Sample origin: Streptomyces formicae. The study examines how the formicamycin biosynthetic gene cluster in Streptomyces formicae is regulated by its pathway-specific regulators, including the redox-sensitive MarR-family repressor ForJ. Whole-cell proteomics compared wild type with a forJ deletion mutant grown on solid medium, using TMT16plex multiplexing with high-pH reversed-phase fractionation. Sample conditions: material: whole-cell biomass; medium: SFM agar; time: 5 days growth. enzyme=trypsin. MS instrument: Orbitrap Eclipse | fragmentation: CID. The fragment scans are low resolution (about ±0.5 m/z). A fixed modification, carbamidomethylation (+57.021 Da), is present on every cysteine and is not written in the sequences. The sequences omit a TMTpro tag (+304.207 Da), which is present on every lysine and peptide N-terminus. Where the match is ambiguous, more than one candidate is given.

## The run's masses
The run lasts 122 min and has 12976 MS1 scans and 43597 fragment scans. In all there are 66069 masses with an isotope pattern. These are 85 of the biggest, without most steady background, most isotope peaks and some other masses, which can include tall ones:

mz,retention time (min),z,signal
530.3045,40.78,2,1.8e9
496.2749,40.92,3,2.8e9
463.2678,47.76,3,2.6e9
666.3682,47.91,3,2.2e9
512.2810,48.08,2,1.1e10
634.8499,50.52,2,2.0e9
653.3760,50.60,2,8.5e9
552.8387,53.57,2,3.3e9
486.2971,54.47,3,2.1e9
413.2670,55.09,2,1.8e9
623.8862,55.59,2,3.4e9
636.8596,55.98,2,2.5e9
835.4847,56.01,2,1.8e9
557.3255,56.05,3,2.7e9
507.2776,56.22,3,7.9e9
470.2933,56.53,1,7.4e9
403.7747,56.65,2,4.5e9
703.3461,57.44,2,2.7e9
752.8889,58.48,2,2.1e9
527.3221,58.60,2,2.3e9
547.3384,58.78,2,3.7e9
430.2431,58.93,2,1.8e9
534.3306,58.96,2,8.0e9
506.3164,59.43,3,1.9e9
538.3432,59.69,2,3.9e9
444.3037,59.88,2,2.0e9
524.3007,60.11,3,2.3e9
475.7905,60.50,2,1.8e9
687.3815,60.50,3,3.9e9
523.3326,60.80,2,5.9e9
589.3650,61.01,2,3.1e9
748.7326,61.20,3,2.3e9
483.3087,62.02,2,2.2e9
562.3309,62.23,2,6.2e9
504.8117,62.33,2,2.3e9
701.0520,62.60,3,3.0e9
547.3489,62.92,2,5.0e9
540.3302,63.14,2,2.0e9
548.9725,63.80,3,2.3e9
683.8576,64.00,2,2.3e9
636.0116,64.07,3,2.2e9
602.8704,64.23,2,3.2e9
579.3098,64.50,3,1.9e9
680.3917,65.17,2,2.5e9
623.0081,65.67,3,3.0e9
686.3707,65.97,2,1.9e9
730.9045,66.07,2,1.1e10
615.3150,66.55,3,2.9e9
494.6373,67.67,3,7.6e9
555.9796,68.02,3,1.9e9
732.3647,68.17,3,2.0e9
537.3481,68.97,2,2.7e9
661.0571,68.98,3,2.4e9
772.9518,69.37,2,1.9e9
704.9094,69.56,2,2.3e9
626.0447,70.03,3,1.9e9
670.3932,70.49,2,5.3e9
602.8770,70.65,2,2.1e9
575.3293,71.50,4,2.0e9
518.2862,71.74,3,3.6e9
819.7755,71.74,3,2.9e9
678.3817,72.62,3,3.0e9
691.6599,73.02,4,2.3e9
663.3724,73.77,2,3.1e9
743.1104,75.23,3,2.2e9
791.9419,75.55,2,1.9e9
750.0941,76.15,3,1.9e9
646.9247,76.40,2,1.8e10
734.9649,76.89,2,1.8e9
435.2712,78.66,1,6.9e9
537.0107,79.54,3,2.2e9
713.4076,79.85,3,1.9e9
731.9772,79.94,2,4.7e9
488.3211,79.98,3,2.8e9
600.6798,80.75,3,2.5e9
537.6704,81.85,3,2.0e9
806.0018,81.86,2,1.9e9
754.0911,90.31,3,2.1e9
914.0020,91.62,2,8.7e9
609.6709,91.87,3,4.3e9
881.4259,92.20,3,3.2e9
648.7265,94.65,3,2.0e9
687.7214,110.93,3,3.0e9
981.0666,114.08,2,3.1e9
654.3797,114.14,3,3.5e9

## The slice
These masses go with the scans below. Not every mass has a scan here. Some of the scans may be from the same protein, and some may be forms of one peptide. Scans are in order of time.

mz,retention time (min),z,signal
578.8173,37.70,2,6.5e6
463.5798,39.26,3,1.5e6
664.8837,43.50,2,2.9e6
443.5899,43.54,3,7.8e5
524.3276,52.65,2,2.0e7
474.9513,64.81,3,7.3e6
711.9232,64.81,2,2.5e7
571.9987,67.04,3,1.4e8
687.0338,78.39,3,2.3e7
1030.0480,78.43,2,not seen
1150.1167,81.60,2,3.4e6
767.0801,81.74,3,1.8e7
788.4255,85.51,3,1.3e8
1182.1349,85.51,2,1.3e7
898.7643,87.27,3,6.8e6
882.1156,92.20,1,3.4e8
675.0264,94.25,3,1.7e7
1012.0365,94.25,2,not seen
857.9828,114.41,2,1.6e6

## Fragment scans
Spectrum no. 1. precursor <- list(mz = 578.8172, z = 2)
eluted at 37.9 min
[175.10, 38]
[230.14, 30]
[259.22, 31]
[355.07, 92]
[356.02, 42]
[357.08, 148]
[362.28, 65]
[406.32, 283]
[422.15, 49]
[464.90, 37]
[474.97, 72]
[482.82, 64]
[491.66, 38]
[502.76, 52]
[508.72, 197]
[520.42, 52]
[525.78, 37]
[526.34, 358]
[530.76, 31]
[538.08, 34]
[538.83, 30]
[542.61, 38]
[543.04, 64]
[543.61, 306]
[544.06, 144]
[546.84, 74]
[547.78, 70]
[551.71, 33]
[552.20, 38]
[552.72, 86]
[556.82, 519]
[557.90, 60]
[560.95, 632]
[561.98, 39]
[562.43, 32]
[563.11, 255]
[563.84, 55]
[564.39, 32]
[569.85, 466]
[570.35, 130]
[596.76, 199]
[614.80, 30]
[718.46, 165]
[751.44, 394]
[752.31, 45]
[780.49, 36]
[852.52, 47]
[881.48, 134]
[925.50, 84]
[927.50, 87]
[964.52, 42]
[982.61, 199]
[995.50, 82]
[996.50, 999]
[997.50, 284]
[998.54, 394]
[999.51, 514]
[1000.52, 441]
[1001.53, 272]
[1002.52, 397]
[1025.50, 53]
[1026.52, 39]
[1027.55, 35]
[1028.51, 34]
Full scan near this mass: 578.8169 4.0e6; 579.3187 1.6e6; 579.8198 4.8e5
Hits:
1. TPSQYTR, 90%
Fragment ions: 175.10 [y1 +R], 751.44 [y6], 406.32 [b1 +T], 718.46 [b4 +PSQ], 881.48 [b5 +Y], 982.61 [b6 +T], 259.22 [y2-NH3], 422.15 [y3-NH3], 964.52 [b6-H2O], 562.43 [a3], 569.85 [prec-H2O++], 752.31 [y6 iso1]

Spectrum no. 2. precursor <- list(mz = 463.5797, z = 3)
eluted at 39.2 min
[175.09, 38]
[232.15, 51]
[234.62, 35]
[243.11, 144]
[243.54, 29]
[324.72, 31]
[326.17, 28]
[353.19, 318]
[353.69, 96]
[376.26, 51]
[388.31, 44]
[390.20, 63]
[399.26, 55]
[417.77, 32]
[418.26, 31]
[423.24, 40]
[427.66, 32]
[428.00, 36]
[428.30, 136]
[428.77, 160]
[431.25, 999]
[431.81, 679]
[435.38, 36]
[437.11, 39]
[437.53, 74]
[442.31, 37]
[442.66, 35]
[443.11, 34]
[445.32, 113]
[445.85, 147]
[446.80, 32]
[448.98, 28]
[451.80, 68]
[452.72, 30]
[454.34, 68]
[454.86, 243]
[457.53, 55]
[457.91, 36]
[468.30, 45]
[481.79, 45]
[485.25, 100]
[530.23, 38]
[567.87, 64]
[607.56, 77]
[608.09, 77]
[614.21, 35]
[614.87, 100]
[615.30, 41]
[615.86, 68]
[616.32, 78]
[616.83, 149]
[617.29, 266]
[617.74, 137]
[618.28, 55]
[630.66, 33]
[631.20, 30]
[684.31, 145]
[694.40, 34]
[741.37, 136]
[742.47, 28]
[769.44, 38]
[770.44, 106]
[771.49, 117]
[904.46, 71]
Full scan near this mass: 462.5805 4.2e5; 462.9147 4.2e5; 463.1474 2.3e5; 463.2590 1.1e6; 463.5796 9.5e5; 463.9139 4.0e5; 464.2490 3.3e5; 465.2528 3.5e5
Hits:
1. YSEGYPGRR, 99%
Fragment ions: 175.09 [y1 +R], 388.31 [y3 +GR], 485.25 [y4 +P], 243.11 [y4++], 324.72 [y5++ +Y], 353.19 [y6++ +G], 417.77 [y7++ +E], 468.30 [b1 +Y], 684.31 [b3 +SE], 741.37 [b4 +G], 904.46 [b5 +Y], 742.47 [b4 iso1]

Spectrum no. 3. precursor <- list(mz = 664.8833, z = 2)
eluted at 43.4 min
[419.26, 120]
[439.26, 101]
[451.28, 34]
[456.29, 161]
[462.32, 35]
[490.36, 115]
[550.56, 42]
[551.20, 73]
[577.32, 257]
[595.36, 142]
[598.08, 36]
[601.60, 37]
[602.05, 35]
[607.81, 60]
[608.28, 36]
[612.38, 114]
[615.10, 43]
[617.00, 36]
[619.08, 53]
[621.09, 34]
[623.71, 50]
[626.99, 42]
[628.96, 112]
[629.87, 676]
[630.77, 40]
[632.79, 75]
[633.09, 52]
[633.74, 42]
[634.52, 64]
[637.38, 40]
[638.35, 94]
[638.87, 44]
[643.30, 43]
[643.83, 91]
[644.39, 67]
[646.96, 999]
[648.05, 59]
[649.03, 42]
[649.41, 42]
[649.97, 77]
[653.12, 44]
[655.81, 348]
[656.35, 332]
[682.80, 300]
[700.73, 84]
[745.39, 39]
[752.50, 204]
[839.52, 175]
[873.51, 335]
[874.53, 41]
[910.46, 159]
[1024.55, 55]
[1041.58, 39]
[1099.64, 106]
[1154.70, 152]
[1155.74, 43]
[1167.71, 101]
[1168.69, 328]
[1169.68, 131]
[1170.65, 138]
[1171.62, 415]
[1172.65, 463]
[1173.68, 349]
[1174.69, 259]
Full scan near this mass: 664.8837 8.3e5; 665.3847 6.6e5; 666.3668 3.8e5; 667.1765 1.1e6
Hits:
1. NASPAQPALR, 99%
Fragment ions: 456.29 [y4], 752.50 [y7 +PAQ], 839.52 [y8 +S], 910.46 [y9 +A], 419.26 [b1 +N], 490.36 [b2 +A], 577.32 [b3 +S], 745.39 [b5 +PA], 873.51 [b6 +Q], 1041.58 [b8 +PA], 1154.70 [b9 +L], 439.26 [y4-NH3], 637.38 [y6-H2O], 638.35 [y6-NH3], 1024.55 [b8-NH3], 462.32 [a2], 655.81 [prec-H2O++], 874.53 [b6 iso1], 1155.74 [b9 iso1]

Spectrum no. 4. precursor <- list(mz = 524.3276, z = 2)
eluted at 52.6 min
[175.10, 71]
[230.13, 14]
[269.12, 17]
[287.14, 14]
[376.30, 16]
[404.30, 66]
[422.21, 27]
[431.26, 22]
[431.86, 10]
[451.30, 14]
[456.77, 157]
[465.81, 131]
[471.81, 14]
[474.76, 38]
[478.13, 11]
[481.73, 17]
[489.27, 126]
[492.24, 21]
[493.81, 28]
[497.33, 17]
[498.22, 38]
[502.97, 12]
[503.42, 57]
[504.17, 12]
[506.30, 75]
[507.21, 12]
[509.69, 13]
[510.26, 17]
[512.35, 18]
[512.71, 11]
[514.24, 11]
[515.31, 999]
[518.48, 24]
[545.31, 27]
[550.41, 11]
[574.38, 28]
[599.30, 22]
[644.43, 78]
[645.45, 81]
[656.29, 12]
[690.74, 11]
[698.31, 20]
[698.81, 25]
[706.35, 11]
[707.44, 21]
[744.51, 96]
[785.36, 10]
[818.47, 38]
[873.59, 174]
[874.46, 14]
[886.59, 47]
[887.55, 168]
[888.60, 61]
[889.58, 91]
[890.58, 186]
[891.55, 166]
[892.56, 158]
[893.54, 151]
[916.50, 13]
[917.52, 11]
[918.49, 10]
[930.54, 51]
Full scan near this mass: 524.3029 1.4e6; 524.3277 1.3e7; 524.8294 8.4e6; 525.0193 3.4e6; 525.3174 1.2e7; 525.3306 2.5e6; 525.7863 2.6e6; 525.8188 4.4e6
Hits:
1. VVAAVER, 98%
Fragment ions: 175.10 [y1 +R], 545.31 [y5], 644.43 [y6 +V], 404.30 [b1 +V], 503.42 [b2 +V], 574.38 [b3 +A], 645.45 [b4 +A], 744.51 [b5 +V], 873.59 [b6 +E], 515.31 [prec-H2O++], 874.46 [b6 iso1]

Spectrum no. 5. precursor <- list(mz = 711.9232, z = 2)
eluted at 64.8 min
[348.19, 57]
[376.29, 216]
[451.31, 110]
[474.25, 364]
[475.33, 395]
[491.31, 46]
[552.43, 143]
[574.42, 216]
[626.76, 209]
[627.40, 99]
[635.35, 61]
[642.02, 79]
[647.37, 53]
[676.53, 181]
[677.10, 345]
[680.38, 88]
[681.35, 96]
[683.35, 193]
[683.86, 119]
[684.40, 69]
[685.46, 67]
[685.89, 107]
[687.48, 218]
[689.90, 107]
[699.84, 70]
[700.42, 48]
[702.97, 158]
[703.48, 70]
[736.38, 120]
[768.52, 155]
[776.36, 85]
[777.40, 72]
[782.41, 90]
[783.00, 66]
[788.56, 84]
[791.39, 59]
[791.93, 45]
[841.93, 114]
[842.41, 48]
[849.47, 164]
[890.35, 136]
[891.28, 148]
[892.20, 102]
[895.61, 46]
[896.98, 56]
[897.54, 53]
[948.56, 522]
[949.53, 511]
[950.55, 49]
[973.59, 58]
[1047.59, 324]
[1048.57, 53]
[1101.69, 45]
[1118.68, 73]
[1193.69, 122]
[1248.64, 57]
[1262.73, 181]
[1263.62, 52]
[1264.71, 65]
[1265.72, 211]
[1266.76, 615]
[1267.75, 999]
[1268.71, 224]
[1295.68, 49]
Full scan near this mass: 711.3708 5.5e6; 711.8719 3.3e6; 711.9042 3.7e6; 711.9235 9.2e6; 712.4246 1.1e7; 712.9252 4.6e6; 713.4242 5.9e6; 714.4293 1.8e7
Hits:
1. AVVITGQQFR, 99%
Fragment ions: 635.35 [y5], 736.38 [y6 +T], 849.47 [y7 +I], 948.56 [y8 +V], 1047.59 [y9 +V], 376.29 [b1 +A], 475.33 [b2 +V], 574.42 [b3 +V], 687.48 [b4 +I], 788.56 [b5 +T], 973.59 [b7 +GQ], 1101.69 [b8 +Q], 1248.64 [b9 +F], 348.19 [a1], 702.97 [prec-H2O++], 1048.57 [y9 iso1]

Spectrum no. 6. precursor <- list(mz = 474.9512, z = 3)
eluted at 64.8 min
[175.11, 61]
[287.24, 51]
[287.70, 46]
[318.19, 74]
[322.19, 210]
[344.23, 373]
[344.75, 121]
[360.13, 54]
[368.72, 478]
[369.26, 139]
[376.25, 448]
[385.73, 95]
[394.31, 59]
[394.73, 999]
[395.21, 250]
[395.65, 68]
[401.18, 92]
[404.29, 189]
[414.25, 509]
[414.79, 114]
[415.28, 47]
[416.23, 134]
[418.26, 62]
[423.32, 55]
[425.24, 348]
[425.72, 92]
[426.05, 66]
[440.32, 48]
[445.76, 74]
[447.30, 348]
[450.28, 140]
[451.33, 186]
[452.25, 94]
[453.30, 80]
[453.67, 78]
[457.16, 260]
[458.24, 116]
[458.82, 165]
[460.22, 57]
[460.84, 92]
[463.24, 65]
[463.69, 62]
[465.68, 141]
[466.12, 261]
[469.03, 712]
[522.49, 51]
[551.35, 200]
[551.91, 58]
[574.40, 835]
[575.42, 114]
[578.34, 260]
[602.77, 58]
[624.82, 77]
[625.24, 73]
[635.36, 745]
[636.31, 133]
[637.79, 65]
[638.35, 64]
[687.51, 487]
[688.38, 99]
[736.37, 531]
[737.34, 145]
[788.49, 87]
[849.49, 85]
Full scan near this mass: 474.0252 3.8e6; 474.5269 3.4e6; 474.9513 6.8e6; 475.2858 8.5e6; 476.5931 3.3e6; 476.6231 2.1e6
Same neutral mass as scan 5, in a different charge state and at about the same time. Recurring here: that scan's b1, b3, b4, b5, y5, y6 and y7.
Hits:
1. AVVITGQQFR, 99%
Fragment ions: 175.11 [y1 +R], 322.19 [y2 +F], 450.28 [y3 +Q], 578.34 [y4 +Q], 635.36 [y5 +G], 318.19 [y5++], 736.37 [y6 +T], 368.72 [y6++], 849.49 [y7 +I], 425.24 [y7++], 376.25 [b1 +A], 574.40 [b3 +VV], 687.51 [b4 +I], 788.49 [b5 +T], 394.73 [b5++], 423.32 [b6++ +G], 551.35 [b8++ +QQ], 624.82 [b9++ +F], 416.23 [y7-H2O++], 385.73 [b5-H2O++], 414.25 [b6-H2O++], 447.30 [a2], 469.03 [prec-H2O+++], 575.42 [b3 iso1], 636.31 [y5 iso1], 688.38 [b4 iso1], 737.34 [y6 iso1]

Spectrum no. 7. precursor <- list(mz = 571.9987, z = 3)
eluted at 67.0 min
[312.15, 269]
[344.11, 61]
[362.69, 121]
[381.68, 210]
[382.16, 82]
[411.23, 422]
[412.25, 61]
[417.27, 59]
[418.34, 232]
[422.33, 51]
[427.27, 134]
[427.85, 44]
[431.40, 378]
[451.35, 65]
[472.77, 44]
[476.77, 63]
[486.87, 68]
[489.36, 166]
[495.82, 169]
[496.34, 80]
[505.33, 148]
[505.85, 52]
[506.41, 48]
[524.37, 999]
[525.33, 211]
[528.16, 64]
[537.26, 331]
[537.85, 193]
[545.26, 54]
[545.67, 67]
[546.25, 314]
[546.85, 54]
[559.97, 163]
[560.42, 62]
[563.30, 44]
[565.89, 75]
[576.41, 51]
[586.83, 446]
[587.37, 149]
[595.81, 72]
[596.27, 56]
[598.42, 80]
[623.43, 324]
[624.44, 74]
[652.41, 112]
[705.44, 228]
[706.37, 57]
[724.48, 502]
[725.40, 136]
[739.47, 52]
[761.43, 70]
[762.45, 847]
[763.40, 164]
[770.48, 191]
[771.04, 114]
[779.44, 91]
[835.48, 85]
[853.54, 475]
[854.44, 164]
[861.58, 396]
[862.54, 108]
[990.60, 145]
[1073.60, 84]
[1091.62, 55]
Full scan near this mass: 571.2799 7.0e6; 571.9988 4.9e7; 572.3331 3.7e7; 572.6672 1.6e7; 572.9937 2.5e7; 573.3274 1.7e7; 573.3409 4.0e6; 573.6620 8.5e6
Hits:
1. LASEGVETVIVHR, 99%
Fragment ions: 312.15 [y2 +HR], 411.23 [y3 +V], 524.37 [y4 +I], 623.43 [y5 +V], 724.48 [y6 +T], 362.69 [y6++], 853.54 [y7 +E], 427.27 [y7++], 476.77 [y8++ +V], 505.33 [y9++ +G], 418.34 [b1 +L], 489.36 [b2 +A], 576.41 [b3 +S], 705.44 [b4 +E], 762.45 [b5 +G], 861.58 [b6 +V], 431.40 [b6++], 990.60 [b7 +E], 495.82 [b7++], 1091.62 [b8 +T], 546.25 [b8++], 595.81 [b9++ +V], 652.41 [b10++ +I], 770.48 [b12++ +VH], 835.48 [y7-H2O], 422.33 [b6-H2O++], 486.87 [b7-H2O++], 1073.60 [b8-H2O], 537.26 [b8-H2O++], 586.83 [b9-H2O++], 761.43 [b12-H2O++], 412.25 [y3 iso1], 525.33 [y4 iso1], 624.44 [y5 iso1], 706.37 [b4 iso1], 725.40 [y6 iso1], 763.40 [b5 iso1], 854.44 [y7 iso1], 862.54 [b6 iso1]

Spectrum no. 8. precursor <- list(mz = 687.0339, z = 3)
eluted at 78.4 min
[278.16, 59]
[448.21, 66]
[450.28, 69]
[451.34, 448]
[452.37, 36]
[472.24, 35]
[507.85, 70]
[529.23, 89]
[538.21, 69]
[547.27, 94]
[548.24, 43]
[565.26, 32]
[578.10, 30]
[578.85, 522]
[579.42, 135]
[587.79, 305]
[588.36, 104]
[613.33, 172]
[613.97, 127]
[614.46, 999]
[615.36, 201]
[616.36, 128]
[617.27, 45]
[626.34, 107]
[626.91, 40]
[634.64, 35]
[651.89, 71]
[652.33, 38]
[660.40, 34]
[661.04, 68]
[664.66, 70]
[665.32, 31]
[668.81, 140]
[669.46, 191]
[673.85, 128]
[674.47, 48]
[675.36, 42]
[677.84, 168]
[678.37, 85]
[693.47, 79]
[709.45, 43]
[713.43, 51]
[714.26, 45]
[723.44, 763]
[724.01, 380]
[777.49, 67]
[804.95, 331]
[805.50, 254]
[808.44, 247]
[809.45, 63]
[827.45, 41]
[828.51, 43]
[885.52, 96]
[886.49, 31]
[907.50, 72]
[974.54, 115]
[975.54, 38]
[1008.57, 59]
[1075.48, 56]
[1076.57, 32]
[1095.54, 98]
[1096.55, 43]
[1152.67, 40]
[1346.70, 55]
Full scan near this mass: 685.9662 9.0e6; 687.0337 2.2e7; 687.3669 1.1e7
Hits:
1. TYEEFTVGDVYK, 99%
Fragment ions: 451.34 [y1 +K], 614.46 [y2 +Y], 713.43 [y3 +V], 828.51 [y4 +D], 885.52 [y5 +G], 974.54 [b5], 1075.48 [b6 +T], 538.21 [b6++], 587.79 [b7++ +V], 1346.70 [b9 +GD], 673.85 [b9++], 723.44 [b10++ +V], 804.95 [b11++ +Y], 529.23 [b6-H2O++], 578.85 [b7-H2O++], 452.37 [y1 iso1], 615.36 [y2 iso1], 886.49 [y5 iso1], 975.54 [b5 iso1], 1076.57 [b6 iso1]

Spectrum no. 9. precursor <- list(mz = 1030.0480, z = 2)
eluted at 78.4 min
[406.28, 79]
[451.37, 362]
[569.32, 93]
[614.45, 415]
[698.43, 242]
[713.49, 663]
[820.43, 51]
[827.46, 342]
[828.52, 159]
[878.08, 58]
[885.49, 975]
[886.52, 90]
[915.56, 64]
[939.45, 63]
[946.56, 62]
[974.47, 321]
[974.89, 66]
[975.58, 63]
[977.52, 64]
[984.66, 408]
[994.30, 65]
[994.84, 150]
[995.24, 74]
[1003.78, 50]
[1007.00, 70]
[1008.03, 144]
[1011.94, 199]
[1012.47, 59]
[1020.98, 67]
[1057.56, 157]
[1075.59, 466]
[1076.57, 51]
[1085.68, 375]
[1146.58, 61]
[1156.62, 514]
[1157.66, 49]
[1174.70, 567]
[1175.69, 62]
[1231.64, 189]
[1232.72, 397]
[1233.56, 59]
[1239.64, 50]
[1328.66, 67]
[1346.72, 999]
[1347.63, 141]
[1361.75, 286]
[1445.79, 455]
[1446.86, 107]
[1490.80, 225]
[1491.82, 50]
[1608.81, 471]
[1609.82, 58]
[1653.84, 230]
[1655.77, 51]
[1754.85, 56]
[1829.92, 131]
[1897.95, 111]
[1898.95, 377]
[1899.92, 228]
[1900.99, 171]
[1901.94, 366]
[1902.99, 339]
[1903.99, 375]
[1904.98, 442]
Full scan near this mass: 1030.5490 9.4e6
Same neutral mass as scan 8, in a different charge state and at about the same time. Recurring here: scan 8's b5, b6, b9, y1, y2, y3, y4 and y5.
Hits:
1. TYEEFTVGDVYK, 99%
Fragment ions: 451.37 [y1 +K], 614.45 [y2 +Y], 713.49 [y3 +V], 828.52 [y4 +D], 885.49 [y5 +G], 984.66 [y6 +V], 1085.68 [y7 +T], 1232.72 [y8 +F], 1361.75 [y9 +E], 1490.80 [y10 +E], 1653.84 [y11 +Y], 406.28 [b1 +T], 569.32 [b2 +Y], 698.43 [b3 +E], 827.46 [b4 +E], 974.47 [b5 +F], 1075.59 [b6 +T], 1174.70 [b7 +V], 1231.64 [b8 +G], 1346.72 [b9 +D], 1445.79 [b10 +V], 1608.81 [b11 +Y], 1057.56 [b6-H2O], 1156.62 [b7-H2O], 1328.66 [b9-H2O], 946.56 [a5], 1146.58 [a7], 886.52 [y5 iso1], 1076.57 [b6 iso1], 1175.69 [b7 iso1], 1233.56 [y8 iso1], 1347.63 [b9 iso1], 1446.86 [b10 iso1], 1491.82 [y10 iso1], 1609.82 [b11 iso1]

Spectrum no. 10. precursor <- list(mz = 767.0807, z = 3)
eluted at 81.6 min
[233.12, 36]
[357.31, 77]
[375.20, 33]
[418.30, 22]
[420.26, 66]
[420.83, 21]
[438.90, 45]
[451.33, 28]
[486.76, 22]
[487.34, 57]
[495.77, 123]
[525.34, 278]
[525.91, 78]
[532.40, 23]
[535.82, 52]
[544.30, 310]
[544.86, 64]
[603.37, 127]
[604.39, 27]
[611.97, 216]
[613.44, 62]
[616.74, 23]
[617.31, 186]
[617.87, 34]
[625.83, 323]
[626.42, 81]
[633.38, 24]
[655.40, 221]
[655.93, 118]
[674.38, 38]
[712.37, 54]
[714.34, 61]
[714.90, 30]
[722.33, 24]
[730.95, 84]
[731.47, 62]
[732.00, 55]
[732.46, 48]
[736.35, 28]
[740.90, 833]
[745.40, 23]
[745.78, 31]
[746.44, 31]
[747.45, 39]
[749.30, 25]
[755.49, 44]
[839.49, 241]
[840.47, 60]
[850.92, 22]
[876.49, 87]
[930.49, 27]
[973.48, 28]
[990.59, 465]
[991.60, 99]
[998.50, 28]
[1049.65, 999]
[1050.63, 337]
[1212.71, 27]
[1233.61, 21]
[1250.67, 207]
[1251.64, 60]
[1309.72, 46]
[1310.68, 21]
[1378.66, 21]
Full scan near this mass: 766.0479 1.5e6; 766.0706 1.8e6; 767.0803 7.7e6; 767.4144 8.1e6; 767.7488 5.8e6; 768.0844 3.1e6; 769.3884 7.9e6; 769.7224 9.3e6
Hits:
1. LNTNENPYPLPEPLVER, 99%
Fragment ions: 613.44 [y5], 839.49 [y7 +PE], 420.26 [y7++], 1049.65 [y9 +PL], 525.34 [y9++], 1212.71 [y10 +Y], 1309.72 [y11 +P], 655.40 [y11++], 712.37 [y12++ +N], 418.30 [b1 +L], 532.40 [b2 +N], 633.38 [b3 +T], 747.45 [b4 +N], 876.49 [b5 +E], 990.59 [b6 +N], 495.77 [b6++], 544.30 [b7++ +P], 1250.67 [b8 +Y], 625.83 [b8++], 674.38 [b9++ +P], 730.95 [b10++ +L], 973.48 [b6-NH3], 1233.61 [b8-NH3], 617.31 [b8-H2O++ or b8-NH3++], 840.47 [y7 iso1], 991.60 [b6 iso1], 1050.63 [y9 iso1], 1251.64 [b8 iso1], 1310.68 [y11 iso1]

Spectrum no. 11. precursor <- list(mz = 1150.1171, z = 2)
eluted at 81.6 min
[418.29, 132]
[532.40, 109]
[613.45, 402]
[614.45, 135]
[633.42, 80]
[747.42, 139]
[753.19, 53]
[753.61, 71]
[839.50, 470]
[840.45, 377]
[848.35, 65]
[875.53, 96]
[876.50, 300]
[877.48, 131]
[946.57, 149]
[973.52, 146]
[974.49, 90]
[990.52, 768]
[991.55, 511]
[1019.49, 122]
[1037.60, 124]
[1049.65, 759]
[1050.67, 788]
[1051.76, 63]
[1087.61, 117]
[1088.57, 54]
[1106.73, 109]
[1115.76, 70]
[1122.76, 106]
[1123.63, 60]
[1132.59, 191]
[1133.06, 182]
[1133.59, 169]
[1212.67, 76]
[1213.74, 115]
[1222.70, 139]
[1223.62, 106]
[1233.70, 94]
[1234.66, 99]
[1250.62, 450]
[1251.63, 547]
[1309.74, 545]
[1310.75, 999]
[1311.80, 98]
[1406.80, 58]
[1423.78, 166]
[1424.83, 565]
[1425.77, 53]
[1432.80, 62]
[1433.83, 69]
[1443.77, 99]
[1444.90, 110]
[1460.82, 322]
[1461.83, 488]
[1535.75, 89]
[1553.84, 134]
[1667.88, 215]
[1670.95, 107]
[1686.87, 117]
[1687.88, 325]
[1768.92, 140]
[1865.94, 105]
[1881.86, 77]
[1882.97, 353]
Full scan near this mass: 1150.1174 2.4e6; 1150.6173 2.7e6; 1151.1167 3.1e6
Same neutral mass as scan 10, at another charge and at about the same time. Recurring here: that scan's b5, b6, b8, y5, y7, y9, y10 and y11.
Hits:
1. LNTNENPYPLPEPLVER, 99%
Fragment ions: 613.45 [y5], 839.50 [y7 +PE], 1049.65 [y9 +PL], 1212.67 [y10 +Y], 1309.74 [y11 +P], 1423.78 [y12 +N], 1881.86 [y16], 418.29 [b1 +L], 532.40 [b2 +N], 633.42 [b3 +T], 747.42 [b4 +N], 876.50 [b5 +E], 990.52 [b6 +N], 1087.61 [b7 +P], 1250.62 [b8 +Y], 1460.82 [b10 +PL], 1686.87 [b12 +PE], 1406.80 [y12-NH3], 1535.75 [y13-NH3], 875.53 [y15-H2O++], 973.52 [b6-NH3], 1233.70 [b8-NH3], 1443.77 [b10-NH3], 1222.70 [a8], 1432.80 [a10], 614.45 [y5 iso1], 877.48 [b5 iso1], 974.49 [b6-NH3 iso1], 991.55 [b6 iso1], 1088.57 [b7 iso1], 1444.90 [b10-NH3 iso1]

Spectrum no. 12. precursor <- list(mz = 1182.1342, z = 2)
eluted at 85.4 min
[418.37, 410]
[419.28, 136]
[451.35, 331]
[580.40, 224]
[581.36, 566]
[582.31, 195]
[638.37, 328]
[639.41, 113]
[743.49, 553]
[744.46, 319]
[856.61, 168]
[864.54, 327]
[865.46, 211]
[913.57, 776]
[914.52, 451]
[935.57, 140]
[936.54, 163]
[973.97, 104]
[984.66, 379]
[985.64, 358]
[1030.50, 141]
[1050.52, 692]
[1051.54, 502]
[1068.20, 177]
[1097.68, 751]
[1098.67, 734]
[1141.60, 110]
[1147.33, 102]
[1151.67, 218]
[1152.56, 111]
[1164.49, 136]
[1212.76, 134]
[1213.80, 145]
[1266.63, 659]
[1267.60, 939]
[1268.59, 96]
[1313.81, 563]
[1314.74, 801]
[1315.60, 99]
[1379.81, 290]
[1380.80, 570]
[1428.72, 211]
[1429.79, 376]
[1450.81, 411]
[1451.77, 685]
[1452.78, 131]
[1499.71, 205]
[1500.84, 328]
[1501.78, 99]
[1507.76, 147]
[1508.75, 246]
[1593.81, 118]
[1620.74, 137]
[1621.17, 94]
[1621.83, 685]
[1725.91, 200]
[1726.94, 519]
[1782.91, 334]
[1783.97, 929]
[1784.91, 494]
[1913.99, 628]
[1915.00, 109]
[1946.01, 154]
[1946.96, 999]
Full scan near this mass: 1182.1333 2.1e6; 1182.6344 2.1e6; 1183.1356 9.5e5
Hits:
1. LYGPEADTDLAGLYEK, 99%
Fragment ions: 451.35 [y1 +K], 580.40 [y2 +E], 743.49 [y3 +Y], 856.61 [y4 +L], 913.57 [y5 +G], 984.66 [y6 +A], 1097.68 [y7 +L], 1212.76 [y8 +D], 1313.81 [y9 +T], 1428.72 [y10 +D], 1499.71 [y11 +A], 1725.91 [y13 +PE], 1782.91 [y14 +G], 1946.01 [y15 +Y], 418.37 [b1 +L], 581.36 [b2 +Y], 638.37 [b3 +G], 864.54 [b5 +PE], 935.57 [b6 +A], 1050.52 [b7 +D], 1151.67 [b8 +T], 1266.63 [b9 +D], 1379.81 [b10 +L], 1450.81 [b11 +A], 1507.76 [b12 +G], 1783.97 [b14 +LY], 419.28 [b1 iso1], 582.31 [b2 iso1], 639.41 [b3 iso1], 744.46 [y3 iso1], 865.46 [b5 iso1], 914.52 [y5 iso1], 1051.54 [b7 iso1], 1152.56 [b8 iso1], 1784.91 [b14 iso1]

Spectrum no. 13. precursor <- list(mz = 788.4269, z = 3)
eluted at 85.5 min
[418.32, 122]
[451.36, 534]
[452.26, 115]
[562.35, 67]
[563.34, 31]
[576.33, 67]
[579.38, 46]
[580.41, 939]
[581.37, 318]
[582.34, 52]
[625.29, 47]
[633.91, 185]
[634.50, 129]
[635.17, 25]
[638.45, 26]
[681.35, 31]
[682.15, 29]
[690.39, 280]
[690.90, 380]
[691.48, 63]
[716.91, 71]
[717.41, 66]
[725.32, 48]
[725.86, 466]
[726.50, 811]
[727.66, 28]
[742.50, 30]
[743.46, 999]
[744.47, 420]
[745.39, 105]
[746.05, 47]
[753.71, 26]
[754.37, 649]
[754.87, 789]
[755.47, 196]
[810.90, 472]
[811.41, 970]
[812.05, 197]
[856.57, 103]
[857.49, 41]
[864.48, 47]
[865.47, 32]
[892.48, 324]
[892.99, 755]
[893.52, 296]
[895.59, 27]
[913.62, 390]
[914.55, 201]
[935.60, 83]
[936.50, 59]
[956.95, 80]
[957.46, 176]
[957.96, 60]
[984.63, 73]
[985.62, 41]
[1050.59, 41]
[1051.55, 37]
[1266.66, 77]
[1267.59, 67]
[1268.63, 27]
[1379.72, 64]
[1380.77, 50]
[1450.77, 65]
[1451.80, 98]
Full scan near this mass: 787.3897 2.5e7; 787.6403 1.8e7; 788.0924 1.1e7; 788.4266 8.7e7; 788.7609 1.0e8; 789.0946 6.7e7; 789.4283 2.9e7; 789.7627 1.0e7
The same neutral mass as scan 12, in a different charge state and at about the same time. Shared peaks include scan 12's b10, b11, y1, y2, y3, y4, y5 and y6.
Hits:
1. LYGPEADTDLAGLYEK, 99%
Fragment ions: 451.36 [y1 +K], 580.41 [y2 +E], 743.46 [y3 +Y], 856.57 [y4 +L], 913.62 [y5 +G], 984.63 [y6 +A], 418.32 [b1 +L], 638.45 [b3 +YG], 864.48 [b5 +PE], 935.60 [b6 +A], 1050.59 [b7 +D], 576.33 [b8++ +T], 1266.66 [b9 +D], 633.91 [b9++], 1379.72 [b10 +L], 690.39 [b10++], 1450.77 [b11 +A], 725.86 [b11++], 754.87 [b12++ +G], 811.41 [b13++ +L], 957.46 [b15++ +YE], 562.35 [y2-H2O], 895.59 [y5-H2O], 681.35 [b10-H2O++], 716.91 [b11-H2O++], 452.26 [y1 iso1], 744.47 [y3 iso1], 857.49 [y4 iso1], 865.47 [b5 iso1], 914.55 [y5 iso1], 936.50 [b6 iso1], 985.62 [y6 iso1], 1267.59 [b9 iso1], 1380.77 [b10 iso1]

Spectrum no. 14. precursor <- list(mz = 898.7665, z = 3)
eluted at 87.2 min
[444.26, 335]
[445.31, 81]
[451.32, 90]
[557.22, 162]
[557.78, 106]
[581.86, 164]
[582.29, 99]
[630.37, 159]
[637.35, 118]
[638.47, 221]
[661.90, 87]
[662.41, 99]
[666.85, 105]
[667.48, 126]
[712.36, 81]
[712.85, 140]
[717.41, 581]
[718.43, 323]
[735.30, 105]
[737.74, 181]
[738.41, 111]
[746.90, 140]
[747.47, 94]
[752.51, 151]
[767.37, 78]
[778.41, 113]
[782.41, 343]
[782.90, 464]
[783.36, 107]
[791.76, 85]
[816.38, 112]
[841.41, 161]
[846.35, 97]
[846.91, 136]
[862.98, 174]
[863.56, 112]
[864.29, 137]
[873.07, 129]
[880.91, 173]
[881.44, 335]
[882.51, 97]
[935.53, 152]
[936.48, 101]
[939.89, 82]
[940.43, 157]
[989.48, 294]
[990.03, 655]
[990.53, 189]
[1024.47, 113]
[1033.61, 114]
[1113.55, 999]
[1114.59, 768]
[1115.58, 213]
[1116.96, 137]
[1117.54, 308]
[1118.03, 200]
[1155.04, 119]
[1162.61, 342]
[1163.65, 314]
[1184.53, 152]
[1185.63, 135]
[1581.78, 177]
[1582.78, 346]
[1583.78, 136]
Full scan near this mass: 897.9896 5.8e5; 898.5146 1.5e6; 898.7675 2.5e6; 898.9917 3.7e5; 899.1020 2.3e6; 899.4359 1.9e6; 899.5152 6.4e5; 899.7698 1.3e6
Hits:
1. DWESLGGICTSAPEAVSWGPDR, 90%
Fragment ions: 444.26 [y4], 630.37 [y5 +W], 717.41 [y6 +S], 816.38 [y7 +V], 1113.55 [y10 +PEA], 1184.53 [y11 +A], 735.30 [b3 +DWE], 935.53 [b5 +SL], 1162.61 [b8 +GGI], 1581.78 [b12], 940.43 [b15++ +PEA], 989.48 [b16++ +V], 1155.04 [b19++ +SWG], 746.90 [b11-H2O++], 782.41 [b12-H2O++], 445.31 [y4 iso1], 718.43 [y6 iso1], 936.48 [b5 iso1], 1114.59 [y10 iso1], 1163.65 [b8 iso1], 1185.63 [y11 iso1]

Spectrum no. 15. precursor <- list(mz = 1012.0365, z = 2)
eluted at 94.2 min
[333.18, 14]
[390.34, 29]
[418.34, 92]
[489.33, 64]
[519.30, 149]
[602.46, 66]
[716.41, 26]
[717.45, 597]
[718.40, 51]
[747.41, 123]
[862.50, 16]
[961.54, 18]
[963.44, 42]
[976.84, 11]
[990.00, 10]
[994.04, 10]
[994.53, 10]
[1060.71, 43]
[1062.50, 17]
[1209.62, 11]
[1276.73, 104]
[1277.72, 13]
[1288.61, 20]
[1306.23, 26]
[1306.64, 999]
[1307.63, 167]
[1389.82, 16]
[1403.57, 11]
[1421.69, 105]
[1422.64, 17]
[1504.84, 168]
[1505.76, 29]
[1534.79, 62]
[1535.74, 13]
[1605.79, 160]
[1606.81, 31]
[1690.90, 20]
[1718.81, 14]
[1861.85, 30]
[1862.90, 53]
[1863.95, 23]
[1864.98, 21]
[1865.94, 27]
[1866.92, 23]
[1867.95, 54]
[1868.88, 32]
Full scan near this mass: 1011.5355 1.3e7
Hits:
1. IALDPFVTDLDGESAR, 99%
Fragment ions: 333.18 [y3 +SAR], 519.30 [y5 +GE], 747.41 [y7 +LD], 963.44 [y9 +TD], 1062.50 [y10 +V], 1209.62 [y11 +F], 1306.64 [y12 +P], 1421.69 [y13 +D], 1534.79 [y14 +L], 1605.79 [y15 +A], 418.34 [b1 +I], 489.33 [b2 +A], 602.46 [b3 +L], 717.45 [b4 +D], 1060.71 [b7 +PFV], 1276.73 [b9 +TD], 1389.82 [b10 +L], 1504.84 [b11 +D], 1690.90 [b13 +GE], 1288.61 [y12-H2O], 390.34 [a1], 718.40 [b4 iso1], 1277.72 [b9 iso1], 1307.63 [y12 iso1], 1422.64 [y13 iso1], 1505.76 [b11 iso1], 1535.74 [y14 iso1], 1606.81 [y15 iso1]

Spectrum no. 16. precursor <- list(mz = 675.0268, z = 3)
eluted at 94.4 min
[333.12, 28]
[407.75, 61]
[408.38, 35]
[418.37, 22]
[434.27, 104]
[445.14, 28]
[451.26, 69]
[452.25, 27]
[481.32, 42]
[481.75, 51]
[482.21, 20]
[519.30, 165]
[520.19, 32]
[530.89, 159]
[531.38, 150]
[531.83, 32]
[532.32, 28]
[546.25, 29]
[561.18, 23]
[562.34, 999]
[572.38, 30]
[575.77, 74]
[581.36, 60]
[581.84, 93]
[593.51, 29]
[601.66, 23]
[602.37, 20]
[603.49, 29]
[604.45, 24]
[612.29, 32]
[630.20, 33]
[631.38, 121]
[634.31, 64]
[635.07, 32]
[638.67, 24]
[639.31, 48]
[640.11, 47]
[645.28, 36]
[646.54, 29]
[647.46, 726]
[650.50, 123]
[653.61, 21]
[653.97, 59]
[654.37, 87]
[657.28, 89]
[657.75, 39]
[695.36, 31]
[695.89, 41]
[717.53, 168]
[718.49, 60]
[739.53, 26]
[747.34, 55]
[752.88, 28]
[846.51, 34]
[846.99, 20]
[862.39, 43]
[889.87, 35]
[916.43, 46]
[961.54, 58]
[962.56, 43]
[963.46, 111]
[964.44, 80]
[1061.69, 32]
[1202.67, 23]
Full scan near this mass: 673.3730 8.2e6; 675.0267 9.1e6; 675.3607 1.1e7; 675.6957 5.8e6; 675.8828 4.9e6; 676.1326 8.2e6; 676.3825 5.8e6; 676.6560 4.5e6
The same neutral mass as scan 15, in a different charge state and at about the same time. The peaks in common include scan 15's b1, b3, b4, y3, y5, y7 and y9.
Hits:
1. IALDPFVTDLDGESAR, 90%
Fragment ions: 333.12 [y3 +SAR], 519.30 [y5 +GE], 634.31 [y6 +D], 747.34 [y7 +L], 862.39 [y8 +D], 963.46 [y9 +T], 653.97 [y12++ +PFV], 418.37 [b1 +I], 602.37 [b3 +AL], 717.53 [b4 +D], 961.54 [b6 +PF], 530.89 [b7++ +V], 581.84 [b8++ +T], 520.19 [y5 iso1], 718.49 [b4 iso1], 962.56 [b6 iso1], 964.44 [y9 iso1]

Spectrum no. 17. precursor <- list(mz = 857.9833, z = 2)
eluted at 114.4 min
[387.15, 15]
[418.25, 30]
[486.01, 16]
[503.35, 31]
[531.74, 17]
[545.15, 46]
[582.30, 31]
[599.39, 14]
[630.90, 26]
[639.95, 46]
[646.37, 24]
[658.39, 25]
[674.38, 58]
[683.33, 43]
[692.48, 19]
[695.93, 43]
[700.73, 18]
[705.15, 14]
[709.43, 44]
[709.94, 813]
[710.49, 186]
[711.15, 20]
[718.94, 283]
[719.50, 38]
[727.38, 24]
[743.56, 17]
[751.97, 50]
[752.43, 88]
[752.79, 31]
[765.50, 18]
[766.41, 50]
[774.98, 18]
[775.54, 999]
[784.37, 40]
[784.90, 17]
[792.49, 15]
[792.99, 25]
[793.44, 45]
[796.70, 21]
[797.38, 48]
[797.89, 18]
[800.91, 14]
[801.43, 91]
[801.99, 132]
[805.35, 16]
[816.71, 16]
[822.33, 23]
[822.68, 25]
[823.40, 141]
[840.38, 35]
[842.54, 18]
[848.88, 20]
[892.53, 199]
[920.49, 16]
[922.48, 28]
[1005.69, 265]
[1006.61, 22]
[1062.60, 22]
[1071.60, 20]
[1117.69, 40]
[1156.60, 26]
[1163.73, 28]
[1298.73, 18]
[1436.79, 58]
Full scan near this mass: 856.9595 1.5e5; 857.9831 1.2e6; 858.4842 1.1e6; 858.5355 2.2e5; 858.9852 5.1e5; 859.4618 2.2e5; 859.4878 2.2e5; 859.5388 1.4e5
Hits:
1. LDLFVIGTDSALF, 99%
Fragment ions: 710.49 [y7], 823.40 [y8 +I], 922.48 [y9 +V], 418.25 [b1 +L], 646.37 [b3 +DL], 793.44 [b4 +F], 892.53 [b5 +V], 1005.69 [b6 +I], 1062.60 [b7 +G], 1163.73 [b8 +T], 1436.79 [b11 +DSA], 775.54 [b4-H2O], 1006.61 [b6 iso1]

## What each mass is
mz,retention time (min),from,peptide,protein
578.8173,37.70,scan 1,TPSQYTR,Putative cytochrome P450 (A0A291Q4Q3)
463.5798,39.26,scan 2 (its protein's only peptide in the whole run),YSEGYPGRR,glyA (rests on one peptide)
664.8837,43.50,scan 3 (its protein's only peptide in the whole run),NASPAQPALR,Hydrogen peroxide-inducible genes activator (A0A291QB46) (rests on one peptide)
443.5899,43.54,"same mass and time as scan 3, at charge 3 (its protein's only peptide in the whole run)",NASPAQPALR,Hydrogen peroxide-inducible genes activator (A0A291QB46) (rests on one peptide)
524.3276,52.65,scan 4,VVAAVER,"N-acetyl-L,L-diaminopimelate deacetylase (A0A291QHR9)"
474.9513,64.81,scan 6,AVVITGQQFR,Putative sialidase (A0A291QKH3)
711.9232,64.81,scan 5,AVVITGQQFR,Putative sialidase (A0A291QKH3)
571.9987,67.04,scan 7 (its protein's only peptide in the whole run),LASEGVETVIVHR,"Hypothetical ATP-binding protein UPF0042, contains P-loop (A0A291Q5Y4) (rests on one peptide)"
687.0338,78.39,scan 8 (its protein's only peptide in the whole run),TYEEFTVGDVYK,Mesaconyl-CoA hydratase (A0A291QJP7) (rests on one peptide)
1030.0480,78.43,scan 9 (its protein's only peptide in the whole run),TYEEFTVGDVYK,Mesaconyl-CoA hydratase (A0A291QJP7) (rests on one peptide)
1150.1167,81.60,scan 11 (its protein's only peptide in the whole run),LNTNENPYPLPEPLVER,hisC (rests on one peptide)
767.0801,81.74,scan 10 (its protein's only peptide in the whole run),LNTNENPYPLPEPLVER,hisC (rests on one peptide)
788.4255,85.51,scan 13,LYGPEADTDLAGLYEK,Putative cytochrome P450 (A0A291Q4Q3)
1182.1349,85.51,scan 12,LYGPEADTDLAGLYEK,Putative cytochrome P450 (A0A291Q4Q3)
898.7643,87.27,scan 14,DWESLGGICTSAPEAVSWGPDR,Putative sialidase (A0A291QKH3)
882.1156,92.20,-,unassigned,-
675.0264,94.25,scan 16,IALDPFVTDLDGESAR,Putative cytochrome P450 hydroxylase (A0A291QAY8)
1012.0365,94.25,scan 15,IALDPFVTDLDGESAR,Putative cytochrome P450 hydroxylase (A0A291QAY8)
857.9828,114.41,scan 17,LDLFVIGTDSALF,Putative sialidase (A0A291QKH3)

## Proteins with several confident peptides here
- Scans 1, 12 and 13: 2 peptides of Putative cytochrome P450 (KY5_1426c, A0A291Q4Q3). These scans cover residues 34-49 and 83-89 of its 491 residues.
- Scans 5, 6, 14 and 17: 3 peptides of Putative sialidase (KY5_7050c, A0A291QKH3). These scans cover residues 79-88, 362-383 and 531-543 of its 620 residues.